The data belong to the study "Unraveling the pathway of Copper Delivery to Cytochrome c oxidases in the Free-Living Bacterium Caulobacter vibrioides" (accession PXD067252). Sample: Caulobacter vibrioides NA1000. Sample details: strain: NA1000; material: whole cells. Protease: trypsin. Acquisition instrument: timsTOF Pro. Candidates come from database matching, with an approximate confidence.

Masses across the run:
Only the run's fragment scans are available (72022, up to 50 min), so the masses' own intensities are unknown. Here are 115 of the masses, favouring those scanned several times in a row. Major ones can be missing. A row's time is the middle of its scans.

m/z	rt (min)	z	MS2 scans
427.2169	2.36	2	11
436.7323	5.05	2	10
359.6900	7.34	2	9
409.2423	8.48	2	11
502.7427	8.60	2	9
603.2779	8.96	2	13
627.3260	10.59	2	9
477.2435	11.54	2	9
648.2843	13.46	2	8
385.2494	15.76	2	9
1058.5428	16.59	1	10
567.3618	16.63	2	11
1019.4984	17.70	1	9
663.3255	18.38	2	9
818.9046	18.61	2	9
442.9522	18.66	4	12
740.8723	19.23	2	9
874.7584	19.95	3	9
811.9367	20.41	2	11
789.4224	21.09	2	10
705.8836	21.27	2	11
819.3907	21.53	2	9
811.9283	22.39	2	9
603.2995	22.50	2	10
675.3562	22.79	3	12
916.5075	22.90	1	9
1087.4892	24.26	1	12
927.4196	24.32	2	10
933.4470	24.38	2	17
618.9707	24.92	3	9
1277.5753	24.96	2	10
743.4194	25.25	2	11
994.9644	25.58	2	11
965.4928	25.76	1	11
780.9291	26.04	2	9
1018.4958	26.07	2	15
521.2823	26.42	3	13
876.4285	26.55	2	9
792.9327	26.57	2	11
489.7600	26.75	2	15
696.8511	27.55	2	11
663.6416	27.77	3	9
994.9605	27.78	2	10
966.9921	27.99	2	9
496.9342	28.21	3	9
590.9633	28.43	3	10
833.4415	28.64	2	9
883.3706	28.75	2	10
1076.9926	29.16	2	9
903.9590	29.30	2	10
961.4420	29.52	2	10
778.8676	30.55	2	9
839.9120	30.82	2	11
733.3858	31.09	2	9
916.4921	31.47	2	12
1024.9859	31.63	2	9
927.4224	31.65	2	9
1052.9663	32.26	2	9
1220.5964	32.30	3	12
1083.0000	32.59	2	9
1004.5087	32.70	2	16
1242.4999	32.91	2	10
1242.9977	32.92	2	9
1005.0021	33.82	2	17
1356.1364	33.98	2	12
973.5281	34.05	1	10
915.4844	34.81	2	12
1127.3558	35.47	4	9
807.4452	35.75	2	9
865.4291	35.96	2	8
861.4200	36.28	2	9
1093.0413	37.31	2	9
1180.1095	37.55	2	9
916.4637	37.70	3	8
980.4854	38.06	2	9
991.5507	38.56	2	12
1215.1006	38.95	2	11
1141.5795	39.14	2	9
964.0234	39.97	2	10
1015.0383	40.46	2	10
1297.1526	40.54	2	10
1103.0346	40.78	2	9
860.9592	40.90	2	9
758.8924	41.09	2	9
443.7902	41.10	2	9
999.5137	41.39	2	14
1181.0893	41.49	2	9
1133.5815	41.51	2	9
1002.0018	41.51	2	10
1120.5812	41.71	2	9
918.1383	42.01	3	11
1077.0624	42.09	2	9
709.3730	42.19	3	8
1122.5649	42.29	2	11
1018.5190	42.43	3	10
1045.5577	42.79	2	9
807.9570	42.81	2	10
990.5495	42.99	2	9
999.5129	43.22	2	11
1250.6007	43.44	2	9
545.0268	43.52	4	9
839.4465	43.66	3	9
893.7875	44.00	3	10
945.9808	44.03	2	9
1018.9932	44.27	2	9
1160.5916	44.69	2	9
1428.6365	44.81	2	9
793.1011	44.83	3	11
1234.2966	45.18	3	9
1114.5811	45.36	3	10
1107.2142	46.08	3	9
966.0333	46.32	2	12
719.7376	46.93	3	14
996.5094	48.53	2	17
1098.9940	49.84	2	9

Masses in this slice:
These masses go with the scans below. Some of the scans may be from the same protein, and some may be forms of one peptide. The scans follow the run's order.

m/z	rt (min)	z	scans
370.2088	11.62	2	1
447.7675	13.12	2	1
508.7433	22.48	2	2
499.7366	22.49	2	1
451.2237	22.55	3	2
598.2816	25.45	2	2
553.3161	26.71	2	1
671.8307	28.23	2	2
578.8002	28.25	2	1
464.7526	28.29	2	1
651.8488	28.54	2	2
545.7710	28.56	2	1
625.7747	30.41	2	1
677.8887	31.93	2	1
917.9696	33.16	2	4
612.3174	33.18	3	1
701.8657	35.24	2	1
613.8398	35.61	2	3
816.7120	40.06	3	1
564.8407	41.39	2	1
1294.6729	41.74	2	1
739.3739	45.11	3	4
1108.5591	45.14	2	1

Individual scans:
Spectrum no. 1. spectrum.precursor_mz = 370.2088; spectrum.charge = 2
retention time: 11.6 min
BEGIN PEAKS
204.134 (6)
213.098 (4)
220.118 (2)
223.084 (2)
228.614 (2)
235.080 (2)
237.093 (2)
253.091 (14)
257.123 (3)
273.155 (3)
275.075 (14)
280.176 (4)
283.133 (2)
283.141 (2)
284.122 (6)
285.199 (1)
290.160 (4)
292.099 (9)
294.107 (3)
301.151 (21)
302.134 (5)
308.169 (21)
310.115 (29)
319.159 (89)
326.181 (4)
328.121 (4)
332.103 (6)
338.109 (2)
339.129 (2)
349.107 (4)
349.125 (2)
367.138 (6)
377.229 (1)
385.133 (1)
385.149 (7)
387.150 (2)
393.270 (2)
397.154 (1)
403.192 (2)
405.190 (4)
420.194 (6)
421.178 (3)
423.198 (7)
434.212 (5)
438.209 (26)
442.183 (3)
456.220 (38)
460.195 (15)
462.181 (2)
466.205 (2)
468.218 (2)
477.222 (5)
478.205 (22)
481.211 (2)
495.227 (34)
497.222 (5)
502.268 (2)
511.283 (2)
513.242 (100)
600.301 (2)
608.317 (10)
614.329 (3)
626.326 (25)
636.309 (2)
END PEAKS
Interpretation: IIGHDGK
Reliability: high, 95%
Other candidates: nothing close
Protein: ATP synthase subunit a (atpB, A0A0H3C557)
Peak labels:
y_2	204.13
y_3	319.16
y_4	456.22
y_4(2+)	228.61
y_5	513.24
y_5(2+)	257.12
y_6	626.33
y_3-H2O	301.15
y_3-NH3	302.13
y_4-H2O	438.21
y_5-H2O	495.23
y_6-H2O	608.32
internal-HD	253.09
internal-IGH	308.17
internal-GHD	310.12
internal-GHDG	367.14
internal-IGHD	423.20

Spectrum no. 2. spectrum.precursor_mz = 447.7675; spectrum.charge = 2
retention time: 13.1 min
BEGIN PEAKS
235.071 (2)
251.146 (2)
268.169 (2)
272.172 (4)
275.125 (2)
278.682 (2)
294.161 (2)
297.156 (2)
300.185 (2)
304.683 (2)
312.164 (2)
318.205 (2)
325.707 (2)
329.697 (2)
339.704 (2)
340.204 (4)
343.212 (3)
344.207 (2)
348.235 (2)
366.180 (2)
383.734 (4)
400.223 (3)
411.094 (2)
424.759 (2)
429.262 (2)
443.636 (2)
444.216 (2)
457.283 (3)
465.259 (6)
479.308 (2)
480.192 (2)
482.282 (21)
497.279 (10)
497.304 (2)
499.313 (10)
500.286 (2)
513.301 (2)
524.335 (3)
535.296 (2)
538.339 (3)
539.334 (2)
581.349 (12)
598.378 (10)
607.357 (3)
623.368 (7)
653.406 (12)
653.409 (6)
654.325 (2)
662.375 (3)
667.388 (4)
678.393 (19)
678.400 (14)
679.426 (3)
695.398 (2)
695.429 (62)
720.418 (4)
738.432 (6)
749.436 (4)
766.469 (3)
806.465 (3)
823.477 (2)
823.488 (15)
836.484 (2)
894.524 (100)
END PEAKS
Interpretation: AGAPVARPR
Reliability: very high, 99%
Other candidates: nothing close
Protein: Uncharacterized protein (CCNA_00636, A0A0H3C692)
Peak labels:
y_2	272.17
y_4	499.31
y_5	598.38
y_6	695.43
y_7	766.47
y_7(2+)	383.73
y_8	823.49
b_4	297.16
b_7	623.37
b_8	720.42
y_4-NH3	482.28
y_5-NH3	581.35
y_6-NH3	678.40
y_6-NH3(2+)	339.70
y_7-NH3	749.44
y_8-NH3	806.47
p	894.52

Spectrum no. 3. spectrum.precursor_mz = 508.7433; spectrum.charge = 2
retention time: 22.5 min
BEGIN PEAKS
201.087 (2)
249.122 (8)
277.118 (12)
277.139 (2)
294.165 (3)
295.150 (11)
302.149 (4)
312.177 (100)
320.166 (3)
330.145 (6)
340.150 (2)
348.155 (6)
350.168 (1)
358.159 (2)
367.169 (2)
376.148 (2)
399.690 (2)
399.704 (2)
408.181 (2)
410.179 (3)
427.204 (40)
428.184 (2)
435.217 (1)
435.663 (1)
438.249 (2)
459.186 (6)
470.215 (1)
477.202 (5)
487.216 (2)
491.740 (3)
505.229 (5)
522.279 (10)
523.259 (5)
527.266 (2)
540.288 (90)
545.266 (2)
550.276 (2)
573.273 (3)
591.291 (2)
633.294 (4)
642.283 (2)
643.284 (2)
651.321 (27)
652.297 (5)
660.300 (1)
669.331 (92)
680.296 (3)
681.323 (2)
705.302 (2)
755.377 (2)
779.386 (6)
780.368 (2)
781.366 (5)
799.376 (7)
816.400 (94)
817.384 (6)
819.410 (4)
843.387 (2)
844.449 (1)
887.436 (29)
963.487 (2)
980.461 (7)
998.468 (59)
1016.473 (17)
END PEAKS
Interpretation: EAFELDHR
Reliability: very high, 99%
Other candidates: nothing close
Protein: TspO protein (CCNA_03369, A0A0H3CEQ4)
Peak labels:
y_2	312.18
y_3	427.20
y_4	540.29
y_5	669.33
y_6	816.40
y_7	887.44
b_2	201.09
b_3	348.16
b_4	477.20
b_6	705.30
y_2-H2O	294.17
y_2-NH3	295.15
y_3-NH3	410.18
y_4-H2O	522.28
y_4-NH3	523.26
y_5-H2O	651.32
y_6-NH3	799.38
y_7-H2O(2+)	435.22
b_3-H2O	330.15
b_4-H2O	459.19
p	1016.47
internal-FE-CO	249.12
internal-FE	277.12
internal-ELD-H2O	340.15
internal-ELD	358.16
internal-FELD	505.23

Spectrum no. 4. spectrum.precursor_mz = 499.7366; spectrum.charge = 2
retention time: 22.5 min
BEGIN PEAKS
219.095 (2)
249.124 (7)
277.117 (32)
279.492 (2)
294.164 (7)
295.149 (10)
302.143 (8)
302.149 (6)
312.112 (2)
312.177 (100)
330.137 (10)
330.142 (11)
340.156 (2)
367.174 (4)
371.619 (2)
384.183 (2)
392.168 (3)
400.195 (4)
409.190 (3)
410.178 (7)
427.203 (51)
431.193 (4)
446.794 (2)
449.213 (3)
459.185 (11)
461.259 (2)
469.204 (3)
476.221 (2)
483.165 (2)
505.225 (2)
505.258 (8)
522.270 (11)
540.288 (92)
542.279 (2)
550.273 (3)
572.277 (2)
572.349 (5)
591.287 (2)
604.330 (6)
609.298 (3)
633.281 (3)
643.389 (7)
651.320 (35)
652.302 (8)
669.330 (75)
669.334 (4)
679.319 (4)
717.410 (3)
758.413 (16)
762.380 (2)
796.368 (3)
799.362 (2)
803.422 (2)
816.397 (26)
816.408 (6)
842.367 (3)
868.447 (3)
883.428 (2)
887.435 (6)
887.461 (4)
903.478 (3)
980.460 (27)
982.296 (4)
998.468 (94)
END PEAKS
Compared with scan 3, this peptide measures about 18.01 Da lighter. Shared peaks include scan 3's y_2, y_3, y_4, y_5, y_6 and y_7. Moved by the same mass: scan 3's b_3 to 330.14, b_4 to 459.19.
Interpretation: (pyro)-EAFELDHR
Reliability: high, 90%
Other candidates: nothing close
Protein: TspO protein (CCNA_03369, A0A0H3CEQ4)
Peak labels:
y_2	312.18
y_3	427.20
y_4	540.29
y_5	669.33
y_6	816.40
y_7	887.44
b_3	330.14
b_4	459.19
b_5	572.28
y_2-NH3	295.15
y_3-H2O	409.19
y_3-NH3	410.18
y_5-H2O	651.32
y_5-NH3	652.30
y_6-NH3	799.36
a_3	302.15
a_4	431.19
p	998.47
internal-FE-CO	249.12
internal-FE	277.12
internal-FELD	505.23

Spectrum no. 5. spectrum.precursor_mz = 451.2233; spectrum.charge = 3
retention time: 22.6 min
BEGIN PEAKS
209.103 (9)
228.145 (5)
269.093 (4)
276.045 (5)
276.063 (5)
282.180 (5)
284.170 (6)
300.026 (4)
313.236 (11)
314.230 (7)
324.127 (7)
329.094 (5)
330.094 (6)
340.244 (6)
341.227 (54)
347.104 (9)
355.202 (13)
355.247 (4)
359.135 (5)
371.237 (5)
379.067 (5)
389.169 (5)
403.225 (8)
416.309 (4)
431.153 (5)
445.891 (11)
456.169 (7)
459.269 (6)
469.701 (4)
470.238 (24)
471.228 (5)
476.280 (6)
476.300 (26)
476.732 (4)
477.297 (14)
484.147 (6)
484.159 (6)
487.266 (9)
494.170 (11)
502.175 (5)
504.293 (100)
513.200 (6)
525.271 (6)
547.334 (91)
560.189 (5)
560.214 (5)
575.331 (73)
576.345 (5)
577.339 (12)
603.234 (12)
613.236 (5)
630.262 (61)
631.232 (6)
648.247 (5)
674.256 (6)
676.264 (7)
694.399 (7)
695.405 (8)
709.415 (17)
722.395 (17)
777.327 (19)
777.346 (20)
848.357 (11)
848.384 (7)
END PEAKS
Interpretation: RALYAFC(cam)DAHK
Reliability: very high, 99%
Other candidates: nothing close
Protein: Aminobutyraldehyde dehydrogenase (CCNA_03278, A0A0H3CB81)
Peak labels:
y_2	284.17
y_4	470.24
y_5	630.26
y_6	777.33
y_6(2+)	389.17
y_7	848.38
b_2	228.15
b_3	341.23
b_4	504.29
b_5	575.33
b_6	722.40
y_5-NH3	613.24
b_4-NH3	487.27
a_3	313.24
a_5	547.33
a_6	694.40
internal-AH	209.10
internal-C(cam)D	276.06
internal-DAH	324.13
internal-C(cam)DAH	484.16
internal-AFC(cam)D	494.17

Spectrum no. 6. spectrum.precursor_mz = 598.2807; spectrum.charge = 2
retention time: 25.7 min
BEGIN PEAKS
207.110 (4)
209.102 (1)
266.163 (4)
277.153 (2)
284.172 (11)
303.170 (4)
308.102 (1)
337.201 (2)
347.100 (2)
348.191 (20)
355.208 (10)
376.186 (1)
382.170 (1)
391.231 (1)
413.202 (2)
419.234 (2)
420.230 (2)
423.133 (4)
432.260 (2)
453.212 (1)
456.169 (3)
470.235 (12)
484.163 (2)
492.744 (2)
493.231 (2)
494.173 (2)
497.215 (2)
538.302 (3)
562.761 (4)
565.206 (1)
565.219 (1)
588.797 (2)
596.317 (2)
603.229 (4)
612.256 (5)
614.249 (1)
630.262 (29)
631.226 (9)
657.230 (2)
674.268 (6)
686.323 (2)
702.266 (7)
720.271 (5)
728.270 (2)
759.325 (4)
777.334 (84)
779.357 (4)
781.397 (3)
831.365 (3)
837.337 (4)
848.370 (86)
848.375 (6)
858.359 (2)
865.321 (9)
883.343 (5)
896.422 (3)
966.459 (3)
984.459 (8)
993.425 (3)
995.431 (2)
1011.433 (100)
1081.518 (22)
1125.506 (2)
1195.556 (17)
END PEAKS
Compared with scan 5, this peptide measures about 156.10 Da lighter. Recurring here: scan 5's y_2, y_4, y_5, y_6 and y_7. Shifted by that mass: that scan's b_4 to 348.19 (b_3 here).
Interpretation: ALYAFC(cam)DAHK
Reliability: very high, 99%
Other candidates: nothing close
Protein: Aminobutyraldehyde dehydrogenase (CCNA_03278, A0A0H3CB81)
Peak labels:
y_2	284.17
y_3	355.21
y_4	470.24
y_5	630.26
y_6	777.33
y_7	848.37
y_8	1011.43
y_9(2+)	562.76
b_3	348.19
y_2-H2O	266.16
y_4-NH3	453.21
y_5-H2O	612.26
y_6-H2O	759.33
y_8-H2O	993.43
y_8-H2O(2+)	497.22
p	1195.56
internal-AH	209.10
internal-LY	277.15
internal-C(cam)DA	347.10
internal-FC(cam)D	423.13
internal-C(cam)DAH	484.16
internal-AFC(cam)D	494.17

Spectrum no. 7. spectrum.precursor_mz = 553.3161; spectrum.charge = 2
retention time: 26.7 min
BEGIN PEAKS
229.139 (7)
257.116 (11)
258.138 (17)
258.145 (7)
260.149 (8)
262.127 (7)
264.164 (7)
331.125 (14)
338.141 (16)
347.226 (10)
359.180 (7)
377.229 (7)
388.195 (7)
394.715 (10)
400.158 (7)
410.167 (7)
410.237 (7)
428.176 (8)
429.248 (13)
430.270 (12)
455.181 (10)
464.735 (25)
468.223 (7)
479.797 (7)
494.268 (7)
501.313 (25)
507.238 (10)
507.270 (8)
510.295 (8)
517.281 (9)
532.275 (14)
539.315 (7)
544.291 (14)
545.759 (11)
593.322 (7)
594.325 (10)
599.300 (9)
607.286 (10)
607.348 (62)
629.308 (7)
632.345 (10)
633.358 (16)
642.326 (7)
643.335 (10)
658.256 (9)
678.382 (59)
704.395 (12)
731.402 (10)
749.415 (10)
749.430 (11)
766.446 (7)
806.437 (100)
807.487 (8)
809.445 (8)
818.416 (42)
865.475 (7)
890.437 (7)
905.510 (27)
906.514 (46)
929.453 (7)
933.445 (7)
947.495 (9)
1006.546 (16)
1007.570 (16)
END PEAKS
Interpretation: VTVGAAPYTVK
Reliability: very high, 99%
Other candidates: nothing close
Protein: Uncharacterized protein (CCNA_00636, A0A0H3C692)
Peak labels:
y_3	347.23
y_4	510.30
y_5	607.35
y_6	678.38
y_7	749.42
y_8	806.44
y_9	905.51
y_10	1006.55
y_7-H2O	731.40
y_8-H2O(2+)	394.72
b_5-H2O	410.24
internal-TVG	258.15

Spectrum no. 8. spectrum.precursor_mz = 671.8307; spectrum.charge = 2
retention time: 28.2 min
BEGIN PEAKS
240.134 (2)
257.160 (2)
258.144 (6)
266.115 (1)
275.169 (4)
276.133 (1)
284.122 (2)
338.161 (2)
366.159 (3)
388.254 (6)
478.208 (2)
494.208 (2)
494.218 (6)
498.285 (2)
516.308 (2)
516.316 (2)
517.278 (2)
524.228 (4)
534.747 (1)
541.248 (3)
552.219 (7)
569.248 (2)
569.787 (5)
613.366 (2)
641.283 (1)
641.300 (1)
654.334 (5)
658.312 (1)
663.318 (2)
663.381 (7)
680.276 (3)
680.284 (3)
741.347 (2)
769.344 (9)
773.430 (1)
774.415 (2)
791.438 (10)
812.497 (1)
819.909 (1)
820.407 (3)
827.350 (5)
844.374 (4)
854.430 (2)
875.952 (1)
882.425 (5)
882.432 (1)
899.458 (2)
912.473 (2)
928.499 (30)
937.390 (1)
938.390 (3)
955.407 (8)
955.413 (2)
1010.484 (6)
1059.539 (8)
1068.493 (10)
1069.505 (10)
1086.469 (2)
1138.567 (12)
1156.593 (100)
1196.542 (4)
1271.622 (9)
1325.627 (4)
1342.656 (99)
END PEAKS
Interpretation: ADPMHQFQIQK
Reliability: very high, 99%
Other candidates: nothing close
Protein: ATP synthase subunit a (atpB, A0A0H3C557)
Peak labels:
y_2	275.17
y_3	388.25
y_4	516.32
y_5	663.38
y_6	791.44
y_7	928.50
y_8	1059.54
y_9	1156.59
y_10	1271.62
b_3	284.12
b_5	552.22
b_6	680.28
b_7	827.35
b_8	955.41
b_8(2+)	478.21
b_9	1068.49
b_9(2+)	534.75
b_10	1196.54
y_2-H2O	257.16
y_2-NH3	258.14
y_6-NH3	774.42
b_3-H2O	266.12
b_8-H2O	937.39
b_8-NH3	938.39
a_5	524.23
p-NH3(2+)	663.32
p	1342.66
internal-QF	276.13
internal-PMH	366.16
internal-PMHQ	494.22
internal-QFQI	517.28
internal-HQFQ	541.25
internal-PMHQF	641.28
internal-PMHQFQ	769.34
b_9 M+1	1069.51

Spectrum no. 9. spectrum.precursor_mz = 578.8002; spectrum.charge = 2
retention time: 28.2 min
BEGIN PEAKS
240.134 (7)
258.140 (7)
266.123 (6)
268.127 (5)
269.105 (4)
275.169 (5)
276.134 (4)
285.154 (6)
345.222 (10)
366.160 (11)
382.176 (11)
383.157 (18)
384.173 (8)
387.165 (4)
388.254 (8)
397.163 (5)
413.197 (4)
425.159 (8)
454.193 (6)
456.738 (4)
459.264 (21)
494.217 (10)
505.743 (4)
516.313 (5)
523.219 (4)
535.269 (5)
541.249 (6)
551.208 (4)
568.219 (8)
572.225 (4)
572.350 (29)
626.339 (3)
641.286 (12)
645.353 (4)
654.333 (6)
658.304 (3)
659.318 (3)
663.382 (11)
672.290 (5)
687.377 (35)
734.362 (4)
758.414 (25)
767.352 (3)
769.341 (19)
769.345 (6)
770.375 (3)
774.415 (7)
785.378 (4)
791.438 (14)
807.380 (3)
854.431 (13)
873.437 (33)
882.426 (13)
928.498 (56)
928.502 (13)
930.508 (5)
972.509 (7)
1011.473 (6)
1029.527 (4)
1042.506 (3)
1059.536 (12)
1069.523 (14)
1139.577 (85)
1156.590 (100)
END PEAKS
Compared with scan 8, this peptide measures about 186.06 Da lighter. Recurring here: that scan's y_2, y_3, y_4, y_5, y_6, y_7 and y_8. Shifted by that mass: that scan's b_5 to 366.16 (b_3 here), b_6 to 494.22 (b_4 here), b_7 to 641.29 (b_5 here), b_8 to 769.35 (b_6 here), b_9 to 882.43 (b_7 here).
Interpretation: PMHQFQIQK
Reliability: very high, 99%
Other candidates: nothing close
Protein: ATP synthase subunit a (atpB, A0A0H3C557)
Peak labels:
y_2	275.17
y_3	388.25
y_4	516.31
y_5	663.38
y_6	791.44
y_7	928.50
y_8	1059.54
b_3	366.16
b_4	494.22
b_5	641.29
b_6	769.35
b_7	882.43
b_8(2+)	505.74
y_2-NH3	258.14
y_6-NH3	774.42
y_8-NH3	1042.51
a_7	854.43
p	1156.59
internal-MHQ	397.16
internal-HQFQ	541.25

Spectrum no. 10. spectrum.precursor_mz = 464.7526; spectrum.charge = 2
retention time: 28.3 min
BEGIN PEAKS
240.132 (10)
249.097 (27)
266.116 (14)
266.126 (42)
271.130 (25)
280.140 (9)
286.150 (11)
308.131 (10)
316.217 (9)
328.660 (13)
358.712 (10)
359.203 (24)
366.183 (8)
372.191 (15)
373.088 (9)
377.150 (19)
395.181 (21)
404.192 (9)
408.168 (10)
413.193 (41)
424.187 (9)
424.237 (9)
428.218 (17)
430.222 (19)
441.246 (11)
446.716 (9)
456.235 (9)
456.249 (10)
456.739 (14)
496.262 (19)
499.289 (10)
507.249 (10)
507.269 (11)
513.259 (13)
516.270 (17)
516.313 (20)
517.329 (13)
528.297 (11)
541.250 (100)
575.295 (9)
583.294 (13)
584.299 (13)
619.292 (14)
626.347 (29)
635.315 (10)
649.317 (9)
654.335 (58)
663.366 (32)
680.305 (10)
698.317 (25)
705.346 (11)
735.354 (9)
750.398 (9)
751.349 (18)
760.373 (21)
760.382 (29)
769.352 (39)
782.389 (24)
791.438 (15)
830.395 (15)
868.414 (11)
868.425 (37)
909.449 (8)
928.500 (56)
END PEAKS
Relative to scan 9, this peptide measures about 228.10 Da lighter. The peaks in common include that scan's y_4 and y_6. Moved by the same mass: scan 9's b_4 to 266.13 (b_2 here), b_5 to 413.19 (b_3 here), b_6 to 541.25 (b_4 here), b_7 to 654.34 (b_5 here).
Interpretation: HQFQIQK
Reliability: high, 95%
Other candidates: nothing close
Protein: ATP synthase subunit a (atpB, A0A0H3C557)
Peak labels:
y_4	516.31
y_6	791.44
b_2	266.13
b_3	413.19
b_4	541.25
b_4(2+)	271.13
b_5	654.34
b_6	782.39
y_4-NH3	499.29
b_2-NH3	249.10
b_3-H2O	395.18
a_4	513.26
p-NH3(2+)	456.24
p	928.50
internal-QFQ	404.19

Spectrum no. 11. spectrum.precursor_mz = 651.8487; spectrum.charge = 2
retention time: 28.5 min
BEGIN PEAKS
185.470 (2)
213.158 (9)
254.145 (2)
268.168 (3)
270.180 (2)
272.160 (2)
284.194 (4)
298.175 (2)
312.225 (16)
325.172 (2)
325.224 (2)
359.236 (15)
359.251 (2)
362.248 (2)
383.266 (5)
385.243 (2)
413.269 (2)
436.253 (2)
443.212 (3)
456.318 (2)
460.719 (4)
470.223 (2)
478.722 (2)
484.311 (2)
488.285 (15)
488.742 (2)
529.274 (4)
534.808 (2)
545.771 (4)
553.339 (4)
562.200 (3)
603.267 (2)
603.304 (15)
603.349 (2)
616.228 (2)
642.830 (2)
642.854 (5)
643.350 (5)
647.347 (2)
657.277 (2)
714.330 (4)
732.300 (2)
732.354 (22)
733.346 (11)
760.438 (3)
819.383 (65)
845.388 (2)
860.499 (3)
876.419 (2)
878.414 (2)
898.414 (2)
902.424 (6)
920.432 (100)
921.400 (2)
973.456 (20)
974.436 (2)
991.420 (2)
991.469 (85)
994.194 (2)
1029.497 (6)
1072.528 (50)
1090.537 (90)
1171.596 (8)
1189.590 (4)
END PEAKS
Interpretation: LVVATSEDEIAR
Reliability: very high, 99%
Other candidates: nothing close
Protein: Aminobutyraldehyde dehydrogenase (CCNA_03278, A0A0H3CB81)
Peak labels:
y_3	359.24
y_4	488.29
y_5	603.30
y_6	732.35
y_7	819.38
y_8	920.43
y_8(2+)	460.72
y_9	991.47
y_10	1090.54
y_10(2+)	545.77
y_11	1189.59
b_2	213.16
b_3	312.23
b_4	383.27
b_5	484.31
y_6-H2O	714.33
y_8-H2O	902.42
y_9-H2O	973.46
y_9-NH3	974.44
y_10-H2O	1072.53
y_11-H2O	1171.60
b_6-H2O	553.34
a_5	456.32
p-H2O(2+)	642.85
internal-VVA	270.18
internal-VAT	272.16

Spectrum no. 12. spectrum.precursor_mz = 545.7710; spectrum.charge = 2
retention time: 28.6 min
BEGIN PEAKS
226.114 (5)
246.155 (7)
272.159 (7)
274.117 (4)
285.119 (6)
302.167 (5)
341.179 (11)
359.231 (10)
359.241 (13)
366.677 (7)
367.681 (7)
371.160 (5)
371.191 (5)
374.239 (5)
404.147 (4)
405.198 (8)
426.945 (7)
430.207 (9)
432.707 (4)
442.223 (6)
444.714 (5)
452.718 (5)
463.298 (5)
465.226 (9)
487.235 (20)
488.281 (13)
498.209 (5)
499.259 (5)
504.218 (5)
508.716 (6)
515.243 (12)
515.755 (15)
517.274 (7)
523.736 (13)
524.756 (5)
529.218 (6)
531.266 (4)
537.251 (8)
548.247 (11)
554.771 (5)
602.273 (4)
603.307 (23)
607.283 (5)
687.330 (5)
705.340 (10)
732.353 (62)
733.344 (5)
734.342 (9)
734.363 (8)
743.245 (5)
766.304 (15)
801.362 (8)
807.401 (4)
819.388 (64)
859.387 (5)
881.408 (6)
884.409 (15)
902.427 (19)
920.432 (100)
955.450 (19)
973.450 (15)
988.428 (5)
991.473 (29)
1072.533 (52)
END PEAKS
Against scan 11, this peptide measures about 212.16 Da lighter. Recurring here: scan 11's y_3, y_4, y_5, y_6, y_7, y_8 and y_9. Moved by the same mass: that scan's b_5 to 272.16 (b_3 here).
Interpretation: VATSEDEIAR
Reliability: very high, 99%
Other candidates: nothing close
Protein: Aminobutyraldehyde dehydrogenase (CCNA_03278, A0A0H3CB81)
Peak labels:
y_2	246.16
y_3	359.24
y_4	488.28
y_5	603.31
y_6	732.35
y_6(2+)	366.68
y_7	819.39
y_8	920.43
y_9	991.47
b_3	272.16
y_7-H2O	801.36
y_8-H2O	902.43
y_9-H2O	973.45
y_9-H2O(2+)	487.24
b_4-H2O	341.18
p-NH3(2+)	537.25

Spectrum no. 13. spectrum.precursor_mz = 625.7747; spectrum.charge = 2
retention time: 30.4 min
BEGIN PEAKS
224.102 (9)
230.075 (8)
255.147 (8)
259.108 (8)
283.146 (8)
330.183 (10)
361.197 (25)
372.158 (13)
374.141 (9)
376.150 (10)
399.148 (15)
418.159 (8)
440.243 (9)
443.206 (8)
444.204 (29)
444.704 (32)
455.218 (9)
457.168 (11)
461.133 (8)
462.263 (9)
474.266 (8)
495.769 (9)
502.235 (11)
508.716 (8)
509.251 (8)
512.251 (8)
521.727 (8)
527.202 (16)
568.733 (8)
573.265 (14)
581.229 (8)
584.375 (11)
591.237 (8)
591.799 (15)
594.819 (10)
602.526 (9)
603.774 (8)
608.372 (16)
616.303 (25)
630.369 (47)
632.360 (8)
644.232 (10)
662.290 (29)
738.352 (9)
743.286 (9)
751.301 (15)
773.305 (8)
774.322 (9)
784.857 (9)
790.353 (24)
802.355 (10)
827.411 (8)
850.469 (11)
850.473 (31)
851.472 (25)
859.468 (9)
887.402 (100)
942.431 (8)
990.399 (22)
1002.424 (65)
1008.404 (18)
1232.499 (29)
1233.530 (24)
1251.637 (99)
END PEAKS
Interpretation: TFDPQADDWR
Reliability: very high, 99%
Other candidates: nothing close
Protein: FecR family protein (CCNA_01188, A0A0H3C6Q0)
Peak labels:
y_2	361.20
y_5	662.29
y_6	790.35
y_7	887.40
y_7(2+)	444.20
y_8	1002.42
y_7(2+) M+1	444.70

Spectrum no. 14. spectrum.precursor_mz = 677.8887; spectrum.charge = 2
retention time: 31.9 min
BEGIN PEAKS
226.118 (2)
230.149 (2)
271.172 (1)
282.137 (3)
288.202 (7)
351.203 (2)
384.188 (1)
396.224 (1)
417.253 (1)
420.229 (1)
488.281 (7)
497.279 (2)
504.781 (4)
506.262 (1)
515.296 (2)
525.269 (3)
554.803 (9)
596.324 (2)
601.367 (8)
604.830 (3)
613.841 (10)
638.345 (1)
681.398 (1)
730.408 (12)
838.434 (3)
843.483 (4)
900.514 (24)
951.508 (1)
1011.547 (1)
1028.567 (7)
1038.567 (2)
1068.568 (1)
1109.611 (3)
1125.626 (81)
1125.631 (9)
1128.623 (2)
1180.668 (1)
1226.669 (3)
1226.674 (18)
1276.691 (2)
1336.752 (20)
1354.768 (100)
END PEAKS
Interpretation: KTPQGLEIAELR
Reliability: moderate, 65%
Other candidates: KTPQGLELAELR, very low, 30%
The I/L forms fit the peaks equally well.
Protein: CusF-family protein (CCNA_02096, A0A0H3C8Y5)
Peak labels (top candidate):
y_2	288.20
y_4	488.28
y_5	601.37
y_6	730.41
y_7	843.48
y_8	900.51
y_9	1028.57
y_10	1125.63
y_11	1226.67
y_11(2+)	613.84
b_2	230.15
y_9-NH3	1011.55
y_10-NH3(2+)	554.80
y_11-H2O(2+)	604.83
p	1354.77
internal-PQ	226.12
internal-TPQG	384.19
internal-PQGL	396.22
internal-PQGLE	525.27
internal-PQGLEI	638.35

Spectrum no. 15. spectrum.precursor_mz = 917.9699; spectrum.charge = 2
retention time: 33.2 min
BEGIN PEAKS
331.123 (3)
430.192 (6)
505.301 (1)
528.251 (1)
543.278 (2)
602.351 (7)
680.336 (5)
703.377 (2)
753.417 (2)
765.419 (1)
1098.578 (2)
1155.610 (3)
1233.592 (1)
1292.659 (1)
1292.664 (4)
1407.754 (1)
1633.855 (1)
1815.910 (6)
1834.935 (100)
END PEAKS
Interpretation: NSEVIHGGLYYPTGSLK
Reliability: very high, 99%
Other candidates: nothing close
Protein: Aminobutyraldehyde dehydrogenase (CCNA_03278, A0A0H3CB81)
Peak labels:
y_5	505.30
y_6	602.35
y_7	765.42
y_10	1098.58
y_11	1155.61
y_12	1292.66
y_13(2+)	703.38
y_15	1633.86
b_3	331.12
b_4	430.19
b_5	543.28
b_6	680.34
b_11	1233.59
p	1834.94

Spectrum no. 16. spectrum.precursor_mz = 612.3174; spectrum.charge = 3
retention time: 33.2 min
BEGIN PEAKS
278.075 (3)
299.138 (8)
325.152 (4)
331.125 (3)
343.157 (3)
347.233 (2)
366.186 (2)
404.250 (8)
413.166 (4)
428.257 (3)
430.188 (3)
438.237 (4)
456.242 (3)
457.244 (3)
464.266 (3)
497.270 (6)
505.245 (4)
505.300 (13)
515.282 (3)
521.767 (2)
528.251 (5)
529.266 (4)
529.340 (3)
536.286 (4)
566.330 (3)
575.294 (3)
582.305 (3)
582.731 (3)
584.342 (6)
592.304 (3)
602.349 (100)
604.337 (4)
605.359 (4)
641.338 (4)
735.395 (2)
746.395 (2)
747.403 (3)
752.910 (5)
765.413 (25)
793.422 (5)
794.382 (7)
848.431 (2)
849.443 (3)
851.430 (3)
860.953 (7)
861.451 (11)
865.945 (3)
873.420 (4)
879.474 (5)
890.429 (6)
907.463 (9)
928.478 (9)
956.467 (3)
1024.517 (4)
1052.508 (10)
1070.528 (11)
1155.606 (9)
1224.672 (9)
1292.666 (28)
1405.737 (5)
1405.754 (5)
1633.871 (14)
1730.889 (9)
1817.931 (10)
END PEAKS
Same neutral mass as scan 15, in a different charge state and at about the same time. Recurring here: that scan's b_3, b_4, y_5, y_6, y_7, y_11, y_12 and y_15.
Interpretation: NSEVIHGGLYYPTGSLK
Reliability: very high, 99%
Other candidates: nothing close
Protein: Aminobutyraldehyde dehydrogenase (CCNA_03278, A0A0H3CB81)
Peak labels:
y_3	347.23
y_4	404.25
y_5	505.30
y_6	602.35
y_7	765.41
y_8	928.48
y_11	1155.61
y_12	1292.67
y_13	1405.75
y_14(2+)	752.91
y_15	1633.87
y_16(2+)	860.95
b_3	331.13
b_4	430.19
b_8	794.38
b_9	907.46
b_10	1070.53
y_6-H2O	584.34
y_7-H2O	747.40
b_4-NH3	413.17
b_9-NH3	890.43
b_10-H2O	1052.51
a_9	879.47
internal-PTGSL	456.24
y_16(2+) M+1	861.45

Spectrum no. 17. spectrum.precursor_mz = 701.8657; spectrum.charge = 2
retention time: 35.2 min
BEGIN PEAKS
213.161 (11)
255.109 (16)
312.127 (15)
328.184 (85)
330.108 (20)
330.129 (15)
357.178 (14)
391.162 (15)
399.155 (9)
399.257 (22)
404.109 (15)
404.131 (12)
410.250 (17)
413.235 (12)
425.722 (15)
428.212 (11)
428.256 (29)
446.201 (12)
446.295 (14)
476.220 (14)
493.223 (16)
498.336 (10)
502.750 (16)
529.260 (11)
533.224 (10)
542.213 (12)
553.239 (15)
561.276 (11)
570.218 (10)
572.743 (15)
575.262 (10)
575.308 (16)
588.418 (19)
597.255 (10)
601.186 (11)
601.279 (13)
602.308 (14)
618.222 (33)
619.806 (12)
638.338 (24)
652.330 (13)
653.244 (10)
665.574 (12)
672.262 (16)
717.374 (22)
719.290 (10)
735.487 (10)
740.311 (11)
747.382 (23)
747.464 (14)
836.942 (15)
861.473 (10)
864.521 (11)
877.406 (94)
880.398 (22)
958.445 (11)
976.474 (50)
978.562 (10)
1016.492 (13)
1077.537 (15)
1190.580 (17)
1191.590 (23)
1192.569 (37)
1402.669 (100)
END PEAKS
Interpretation: VLDVVC(cam)DQDVIK
Reliability: very high, 99%
Other candidates: nothing close
Protein: Uncharacterized protein (CCNA_00636, A0A0H3C692)
Peak labels:
y_6	717.37
y_7	877.41
y_8	976.47
y_10	1190.58
y_11(2+)	652.33
b_2	213.16
b_3	328.18
y_10 M+1	1191.59

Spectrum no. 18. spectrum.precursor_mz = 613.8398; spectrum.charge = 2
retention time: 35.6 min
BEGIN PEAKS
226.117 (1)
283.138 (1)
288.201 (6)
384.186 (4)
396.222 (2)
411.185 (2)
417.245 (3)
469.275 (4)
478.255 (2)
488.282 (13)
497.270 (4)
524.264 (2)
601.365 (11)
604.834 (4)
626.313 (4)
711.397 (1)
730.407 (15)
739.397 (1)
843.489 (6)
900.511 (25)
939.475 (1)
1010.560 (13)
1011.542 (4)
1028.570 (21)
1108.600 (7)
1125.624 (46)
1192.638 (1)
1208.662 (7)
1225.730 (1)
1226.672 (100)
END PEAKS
Interpretation: TPQGLEIAELR
Reliability: moderate, 65%
Other candidates: TPQGLELAELR, very low, 30%
The I/L forms fit the peaks equally well.
Protein: CusF-family protein (CCNA_02096, A0A0H3C8Y5)
Peak labels (top candidate):
y_2	288.20
y_3	417.25
y_4	488.28
y_5	601.37
y_6	730.41
y_7	843.49
y_8	900.51
y_9	1028.57
y_10	1125.62
b_4	384.19
b_5	497.27
b_6	626.31
b_7	739.40
b_9	939.48
y_9-H2O	1010.56
y_9-NH3	1011.54
y_10-NH3	1108.60
a_5	469.28
a_7	711.40
p-H2O(2+)	604.83
p	1226.67
internal-PQ	226.12
internal-PQG	283.14
internal-PQGL	396.22

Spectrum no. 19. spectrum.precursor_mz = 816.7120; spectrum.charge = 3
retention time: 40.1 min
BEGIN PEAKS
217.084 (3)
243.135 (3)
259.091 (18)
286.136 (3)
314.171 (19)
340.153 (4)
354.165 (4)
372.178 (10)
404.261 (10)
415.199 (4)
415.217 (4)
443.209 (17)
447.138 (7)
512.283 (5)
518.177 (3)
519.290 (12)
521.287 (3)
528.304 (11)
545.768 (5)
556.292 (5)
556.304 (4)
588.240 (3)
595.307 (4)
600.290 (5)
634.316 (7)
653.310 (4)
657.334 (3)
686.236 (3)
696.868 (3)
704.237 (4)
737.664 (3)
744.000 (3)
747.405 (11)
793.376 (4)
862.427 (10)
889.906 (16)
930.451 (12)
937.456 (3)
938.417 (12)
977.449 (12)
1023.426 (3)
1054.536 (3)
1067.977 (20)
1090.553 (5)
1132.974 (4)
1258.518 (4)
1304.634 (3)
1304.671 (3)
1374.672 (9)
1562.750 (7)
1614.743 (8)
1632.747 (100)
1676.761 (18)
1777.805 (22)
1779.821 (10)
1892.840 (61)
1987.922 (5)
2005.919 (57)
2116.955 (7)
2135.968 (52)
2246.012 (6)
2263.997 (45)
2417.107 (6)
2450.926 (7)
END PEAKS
Interpretation: ALEELDTDDAADVIDDLDDTKR
Reliability: very high, 99%
Other candidates: nothing close
Protein: Magnesium transporter MgtE (CCNA_02256, A0A0H3CA80)
Peak labels:
y_3	404.26
y_4	519.29
y_5	634.32
y_6	747.41
y_7	862.43
y_8	977.45
y_9	1090.55
y_9(2+)	545.77
y_10(2+)	595.31
y_11	1304.63
y_15	1676.76
y_16	1777.81
y_17	1892.84
y_18	2005.92
y_19(2+)	1067.98
y_20	2264.00
b_3	314.17
b_4	443.21
b_5	556.29
y_17-NH3(2+)	938.42
y_18-H2O	1987.92
y_19-H2O	2116.96
y_20-H2O	2246.01
b_6-H2O	653.31
a_4	415.22
a_5	528.30
internal-DT	217.08
internal-LE	243.14
internal-EE	259.09
internal-LEE-H2O	354.17
internal-LEE	372.18
internal-DTDD	447.14

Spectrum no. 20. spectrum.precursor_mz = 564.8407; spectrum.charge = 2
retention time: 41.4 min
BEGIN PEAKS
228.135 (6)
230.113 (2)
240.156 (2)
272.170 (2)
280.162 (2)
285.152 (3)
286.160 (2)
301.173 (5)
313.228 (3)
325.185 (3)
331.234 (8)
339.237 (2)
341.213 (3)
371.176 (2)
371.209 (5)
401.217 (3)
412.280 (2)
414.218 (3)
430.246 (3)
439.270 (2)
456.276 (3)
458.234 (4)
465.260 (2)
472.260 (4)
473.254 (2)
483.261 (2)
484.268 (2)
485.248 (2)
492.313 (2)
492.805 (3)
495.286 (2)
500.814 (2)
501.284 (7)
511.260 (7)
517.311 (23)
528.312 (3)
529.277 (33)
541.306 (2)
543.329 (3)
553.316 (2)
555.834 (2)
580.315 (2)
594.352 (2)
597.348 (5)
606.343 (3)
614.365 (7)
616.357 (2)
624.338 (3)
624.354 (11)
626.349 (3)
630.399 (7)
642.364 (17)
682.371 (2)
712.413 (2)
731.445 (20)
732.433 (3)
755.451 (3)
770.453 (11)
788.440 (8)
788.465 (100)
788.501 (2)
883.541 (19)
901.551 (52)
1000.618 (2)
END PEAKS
Interpretation: GAVIGTLWAIK
Reliability: very high, 99%
Other candidates: nothing close
Protein: Zinc-finger protein (CCNA_01073, A0A0H3C792)
Peak labels:
y_3	331.23
y_4	517.31
y_5	630.40
y_6	731.45
y_7	788.47
y_8	901.55
y_9	1000.62
y_9(2+)	500.81
b_3	228.14
b_4	341.21
y_7-H2O	770.45
y_8-H2O	883.54
p-H2O(2+)	555.83
internal-LWA	371.21
internal-TLW	401.22

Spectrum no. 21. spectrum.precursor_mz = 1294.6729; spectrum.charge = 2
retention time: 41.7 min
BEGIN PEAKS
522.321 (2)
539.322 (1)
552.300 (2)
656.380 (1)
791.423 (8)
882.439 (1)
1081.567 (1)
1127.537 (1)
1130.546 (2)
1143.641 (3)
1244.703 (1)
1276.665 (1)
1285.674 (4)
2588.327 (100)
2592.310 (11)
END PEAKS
Interpretation: VLASGSSADGDVALTTPALAPGDYVLK
Reliability: low, 60%
Other candidates: nothing close
Protein: Uncharacterized protein (CCNA_00636, A0A0H3C692), if the peptide is right
Peak labels:
y_4	522.32
y_7	791.42
y_11	1143.64
y_12	1244.70
b_13	1130.55
p-H2O(2+)	1285.67

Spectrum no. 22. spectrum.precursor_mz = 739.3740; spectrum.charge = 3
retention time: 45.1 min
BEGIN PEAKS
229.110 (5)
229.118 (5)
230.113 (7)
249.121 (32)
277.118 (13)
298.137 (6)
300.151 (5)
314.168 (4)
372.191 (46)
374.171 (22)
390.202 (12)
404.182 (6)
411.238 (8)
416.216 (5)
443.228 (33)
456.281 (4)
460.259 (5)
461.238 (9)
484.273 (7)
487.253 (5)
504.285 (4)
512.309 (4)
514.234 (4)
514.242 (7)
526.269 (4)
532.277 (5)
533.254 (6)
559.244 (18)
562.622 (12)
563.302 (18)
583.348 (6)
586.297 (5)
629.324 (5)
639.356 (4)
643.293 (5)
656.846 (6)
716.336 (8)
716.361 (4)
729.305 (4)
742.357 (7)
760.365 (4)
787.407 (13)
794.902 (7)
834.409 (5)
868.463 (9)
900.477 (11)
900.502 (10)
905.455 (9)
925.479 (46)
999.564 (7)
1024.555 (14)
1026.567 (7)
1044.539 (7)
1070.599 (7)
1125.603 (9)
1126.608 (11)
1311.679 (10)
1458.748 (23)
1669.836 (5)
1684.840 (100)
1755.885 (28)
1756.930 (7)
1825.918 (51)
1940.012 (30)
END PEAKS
Interpretation: EFLAAPEFWTVGQTIDHVR
Reliability: very high, 99%
Other candidates: nothing close
Protein: Magnesium transporter MgtE (CCNA_02256, A0A0H3CA80)
Peak labels:
y_4	526.27
y_5	639.36
y_7	868.46
y_8	925.48
y_9	1024.56
y_10	1125.60
y_10(2+)	563.30
y_11	1311.68
y_12	1458.75
y_14	1684.84
y_15	1755.89
y_17	1940.01
b_2	277.12
b_3	390.20
b_4	461.24
b_5	532.28
b_6	629.32
y_14-NH3(2+)	834.41
b_3-H2O	372.19
b_4-H2O	443.23
a_2	249.12
a_5	504.29
internal-ID	229.12
internal-QT	230.11
internal-APE	298.14
internal-PEF	374.17
internal-PEFWTV	760.37
y_10 M+1	1126.61

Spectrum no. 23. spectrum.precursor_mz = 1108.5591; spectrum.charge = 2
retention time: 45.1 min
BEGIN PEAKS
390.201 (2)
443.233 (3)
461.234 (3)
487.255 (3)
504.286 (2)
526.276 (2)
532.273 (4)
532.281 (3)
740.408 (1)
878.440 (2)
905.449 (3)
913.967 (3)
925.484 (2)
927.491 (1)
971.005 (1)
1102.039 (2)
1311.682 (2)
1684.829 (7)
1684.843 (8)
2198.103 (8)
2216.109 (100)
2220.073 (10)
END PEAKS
The same neutral mass as scan 22, at another charge and at about the same time. Shared peaks include that scan's b_3, b_4, b_5, y_4, y_8, y_11 and y_14.
Interpretation: EFLAAPEFWTVGQTIDHVR
Reliability: high, 90%
Other candidates: nothing close
Protein: Magnesium transporter MgtE (CCNA_02256, A0A0H3CA80)
Peak labels:
y_4	526.28
y_6	740.41
y_8	925.48
y_11	1311.68
y_14	1684.84
y_15(2+)	878.44
y_16(2+)	913.97
b_3	390.20
b_4	461.23
b_5	532.27
b_8	905.45
b_4-H2O	443.23
p	2216.11

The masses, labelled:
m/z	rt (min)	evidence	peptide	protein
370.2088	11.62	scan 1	IIGHDGK	atpB
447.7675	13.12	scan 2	AGAPVARPR	Uncharacterized protein (A0A0H3C692)
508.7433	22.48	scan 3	EAFELDHR	TspO protein (A0A0H3CEQ4)
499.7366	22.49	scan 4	(pyro)-EAFELDHR	TspO protein (A0A0H3CEQ4)
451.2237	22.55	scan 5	RALYAFC(cam)DAHK	Aminobutyraldehyde dehydrogenase (A0A0H3CB81)
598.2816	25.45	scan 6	ALYAFC(cam)DAHK	Aminobutyraldehyde dehydrogenase (A0A0H3CB81)
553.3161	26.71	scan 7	VTVGAAPYTVK	Uncharacterized protein (A0A0H3C692)
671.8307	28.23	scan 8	ADPMHQFQIQK	atpB
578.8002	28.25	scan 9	PMHQFQIQK	atpB
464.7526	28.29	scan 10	HQFQIQK	atpB
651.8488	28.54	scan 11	LVVATSEDEIAR	Aminobutyraldehyde dehydrogenase (A0A0H3CB81)
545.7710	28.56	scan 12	VATSEDEIAR	Aminobutyraldehyde dehydrogenase (A0A0H3CB81)
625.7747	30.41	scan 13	TFDPQADDWR	FecR family protein (A0A0H3C6Q0)
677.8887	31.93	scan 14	KTPQGLEIAELR (I or L uncertain)	CusF-family protein (A0A0H3C8Y5)
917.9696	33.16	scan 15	NSEVIHGGLYYPTGSLK	Aminobutyraldehyde dehydrogenase (A0A0H3CB81)
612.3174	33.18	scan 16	NSEVIHGGLYYPTGSLK	Aminobutyraldehyde dehydrogenase (A0A0H3CB81)
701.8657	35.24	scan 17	VLDVVC(cam)DQDVIK	Uncharacterized protein (A0A0H3C692)
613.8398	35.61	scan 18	TPQGLEIAELR (I or L uncertain)	CusF-family protein (A0A0H3C8Y5)
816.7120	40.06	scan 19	ALEELDTDDAADVIDDLDDTKR	Magnesium transporter MgtE (A0A0H3CA80)
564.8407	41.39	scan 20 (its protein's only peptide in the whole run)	GAVIGTLWAIK	Zinc-finger protein (A0A0H3C792) (rests on one peptide)
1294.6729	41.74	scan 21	VLASGSSADGDVALTTPALAPGDYVLK (uncertain)	Uncharacterized protein (A0A0H3C692), if the peptide is right
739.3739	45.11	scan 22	EFLAAPEFWTVGQTIDHVR	Magnesium transporter MgtE (A0A0H3CA80)
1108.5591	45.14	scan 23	EFLAAPEFWTVGQTIDHVR	Magnesium transporter MgtE (A0A0H3CA80)

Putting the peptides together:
- Scans 1, 8, 9 and 10: 4 peptides of ATP synthase subunit a (atpB, A0A0H3C557). These scans cover residues 2-12 and 80-86 of its 253 residues.
- Scans 2, 7 and 17: 3 peptides of Uncharacterized protein (CCNA_00636, A0A0H3C692). These scans cover residues 47-67 and 84-94 of its 283 residues. Scan 21 may belong here too.
- Scans 5, 6, 11, 12, 15 and 16: 5 peptides of Aminobutyraldehyde dehydrogenase (CCNA_03278, A0A0H3CB81). These scans cover residues 48-64, 73-83 and 92-103 of its 372 residues.
- Scans 14 and 18: 2 peptides of CusF-family protein (CCNA_02096, A0A0H3C8Y5). These scans cover residues 101-112 of its 122 residues.
- Scans 19, 22 and 23: 2 peptides of Magnesium transporter MgtE (CCNA_02256, A0A0H3CA80). These scans cover residues 126-147 and 180-198 of its 489 residues.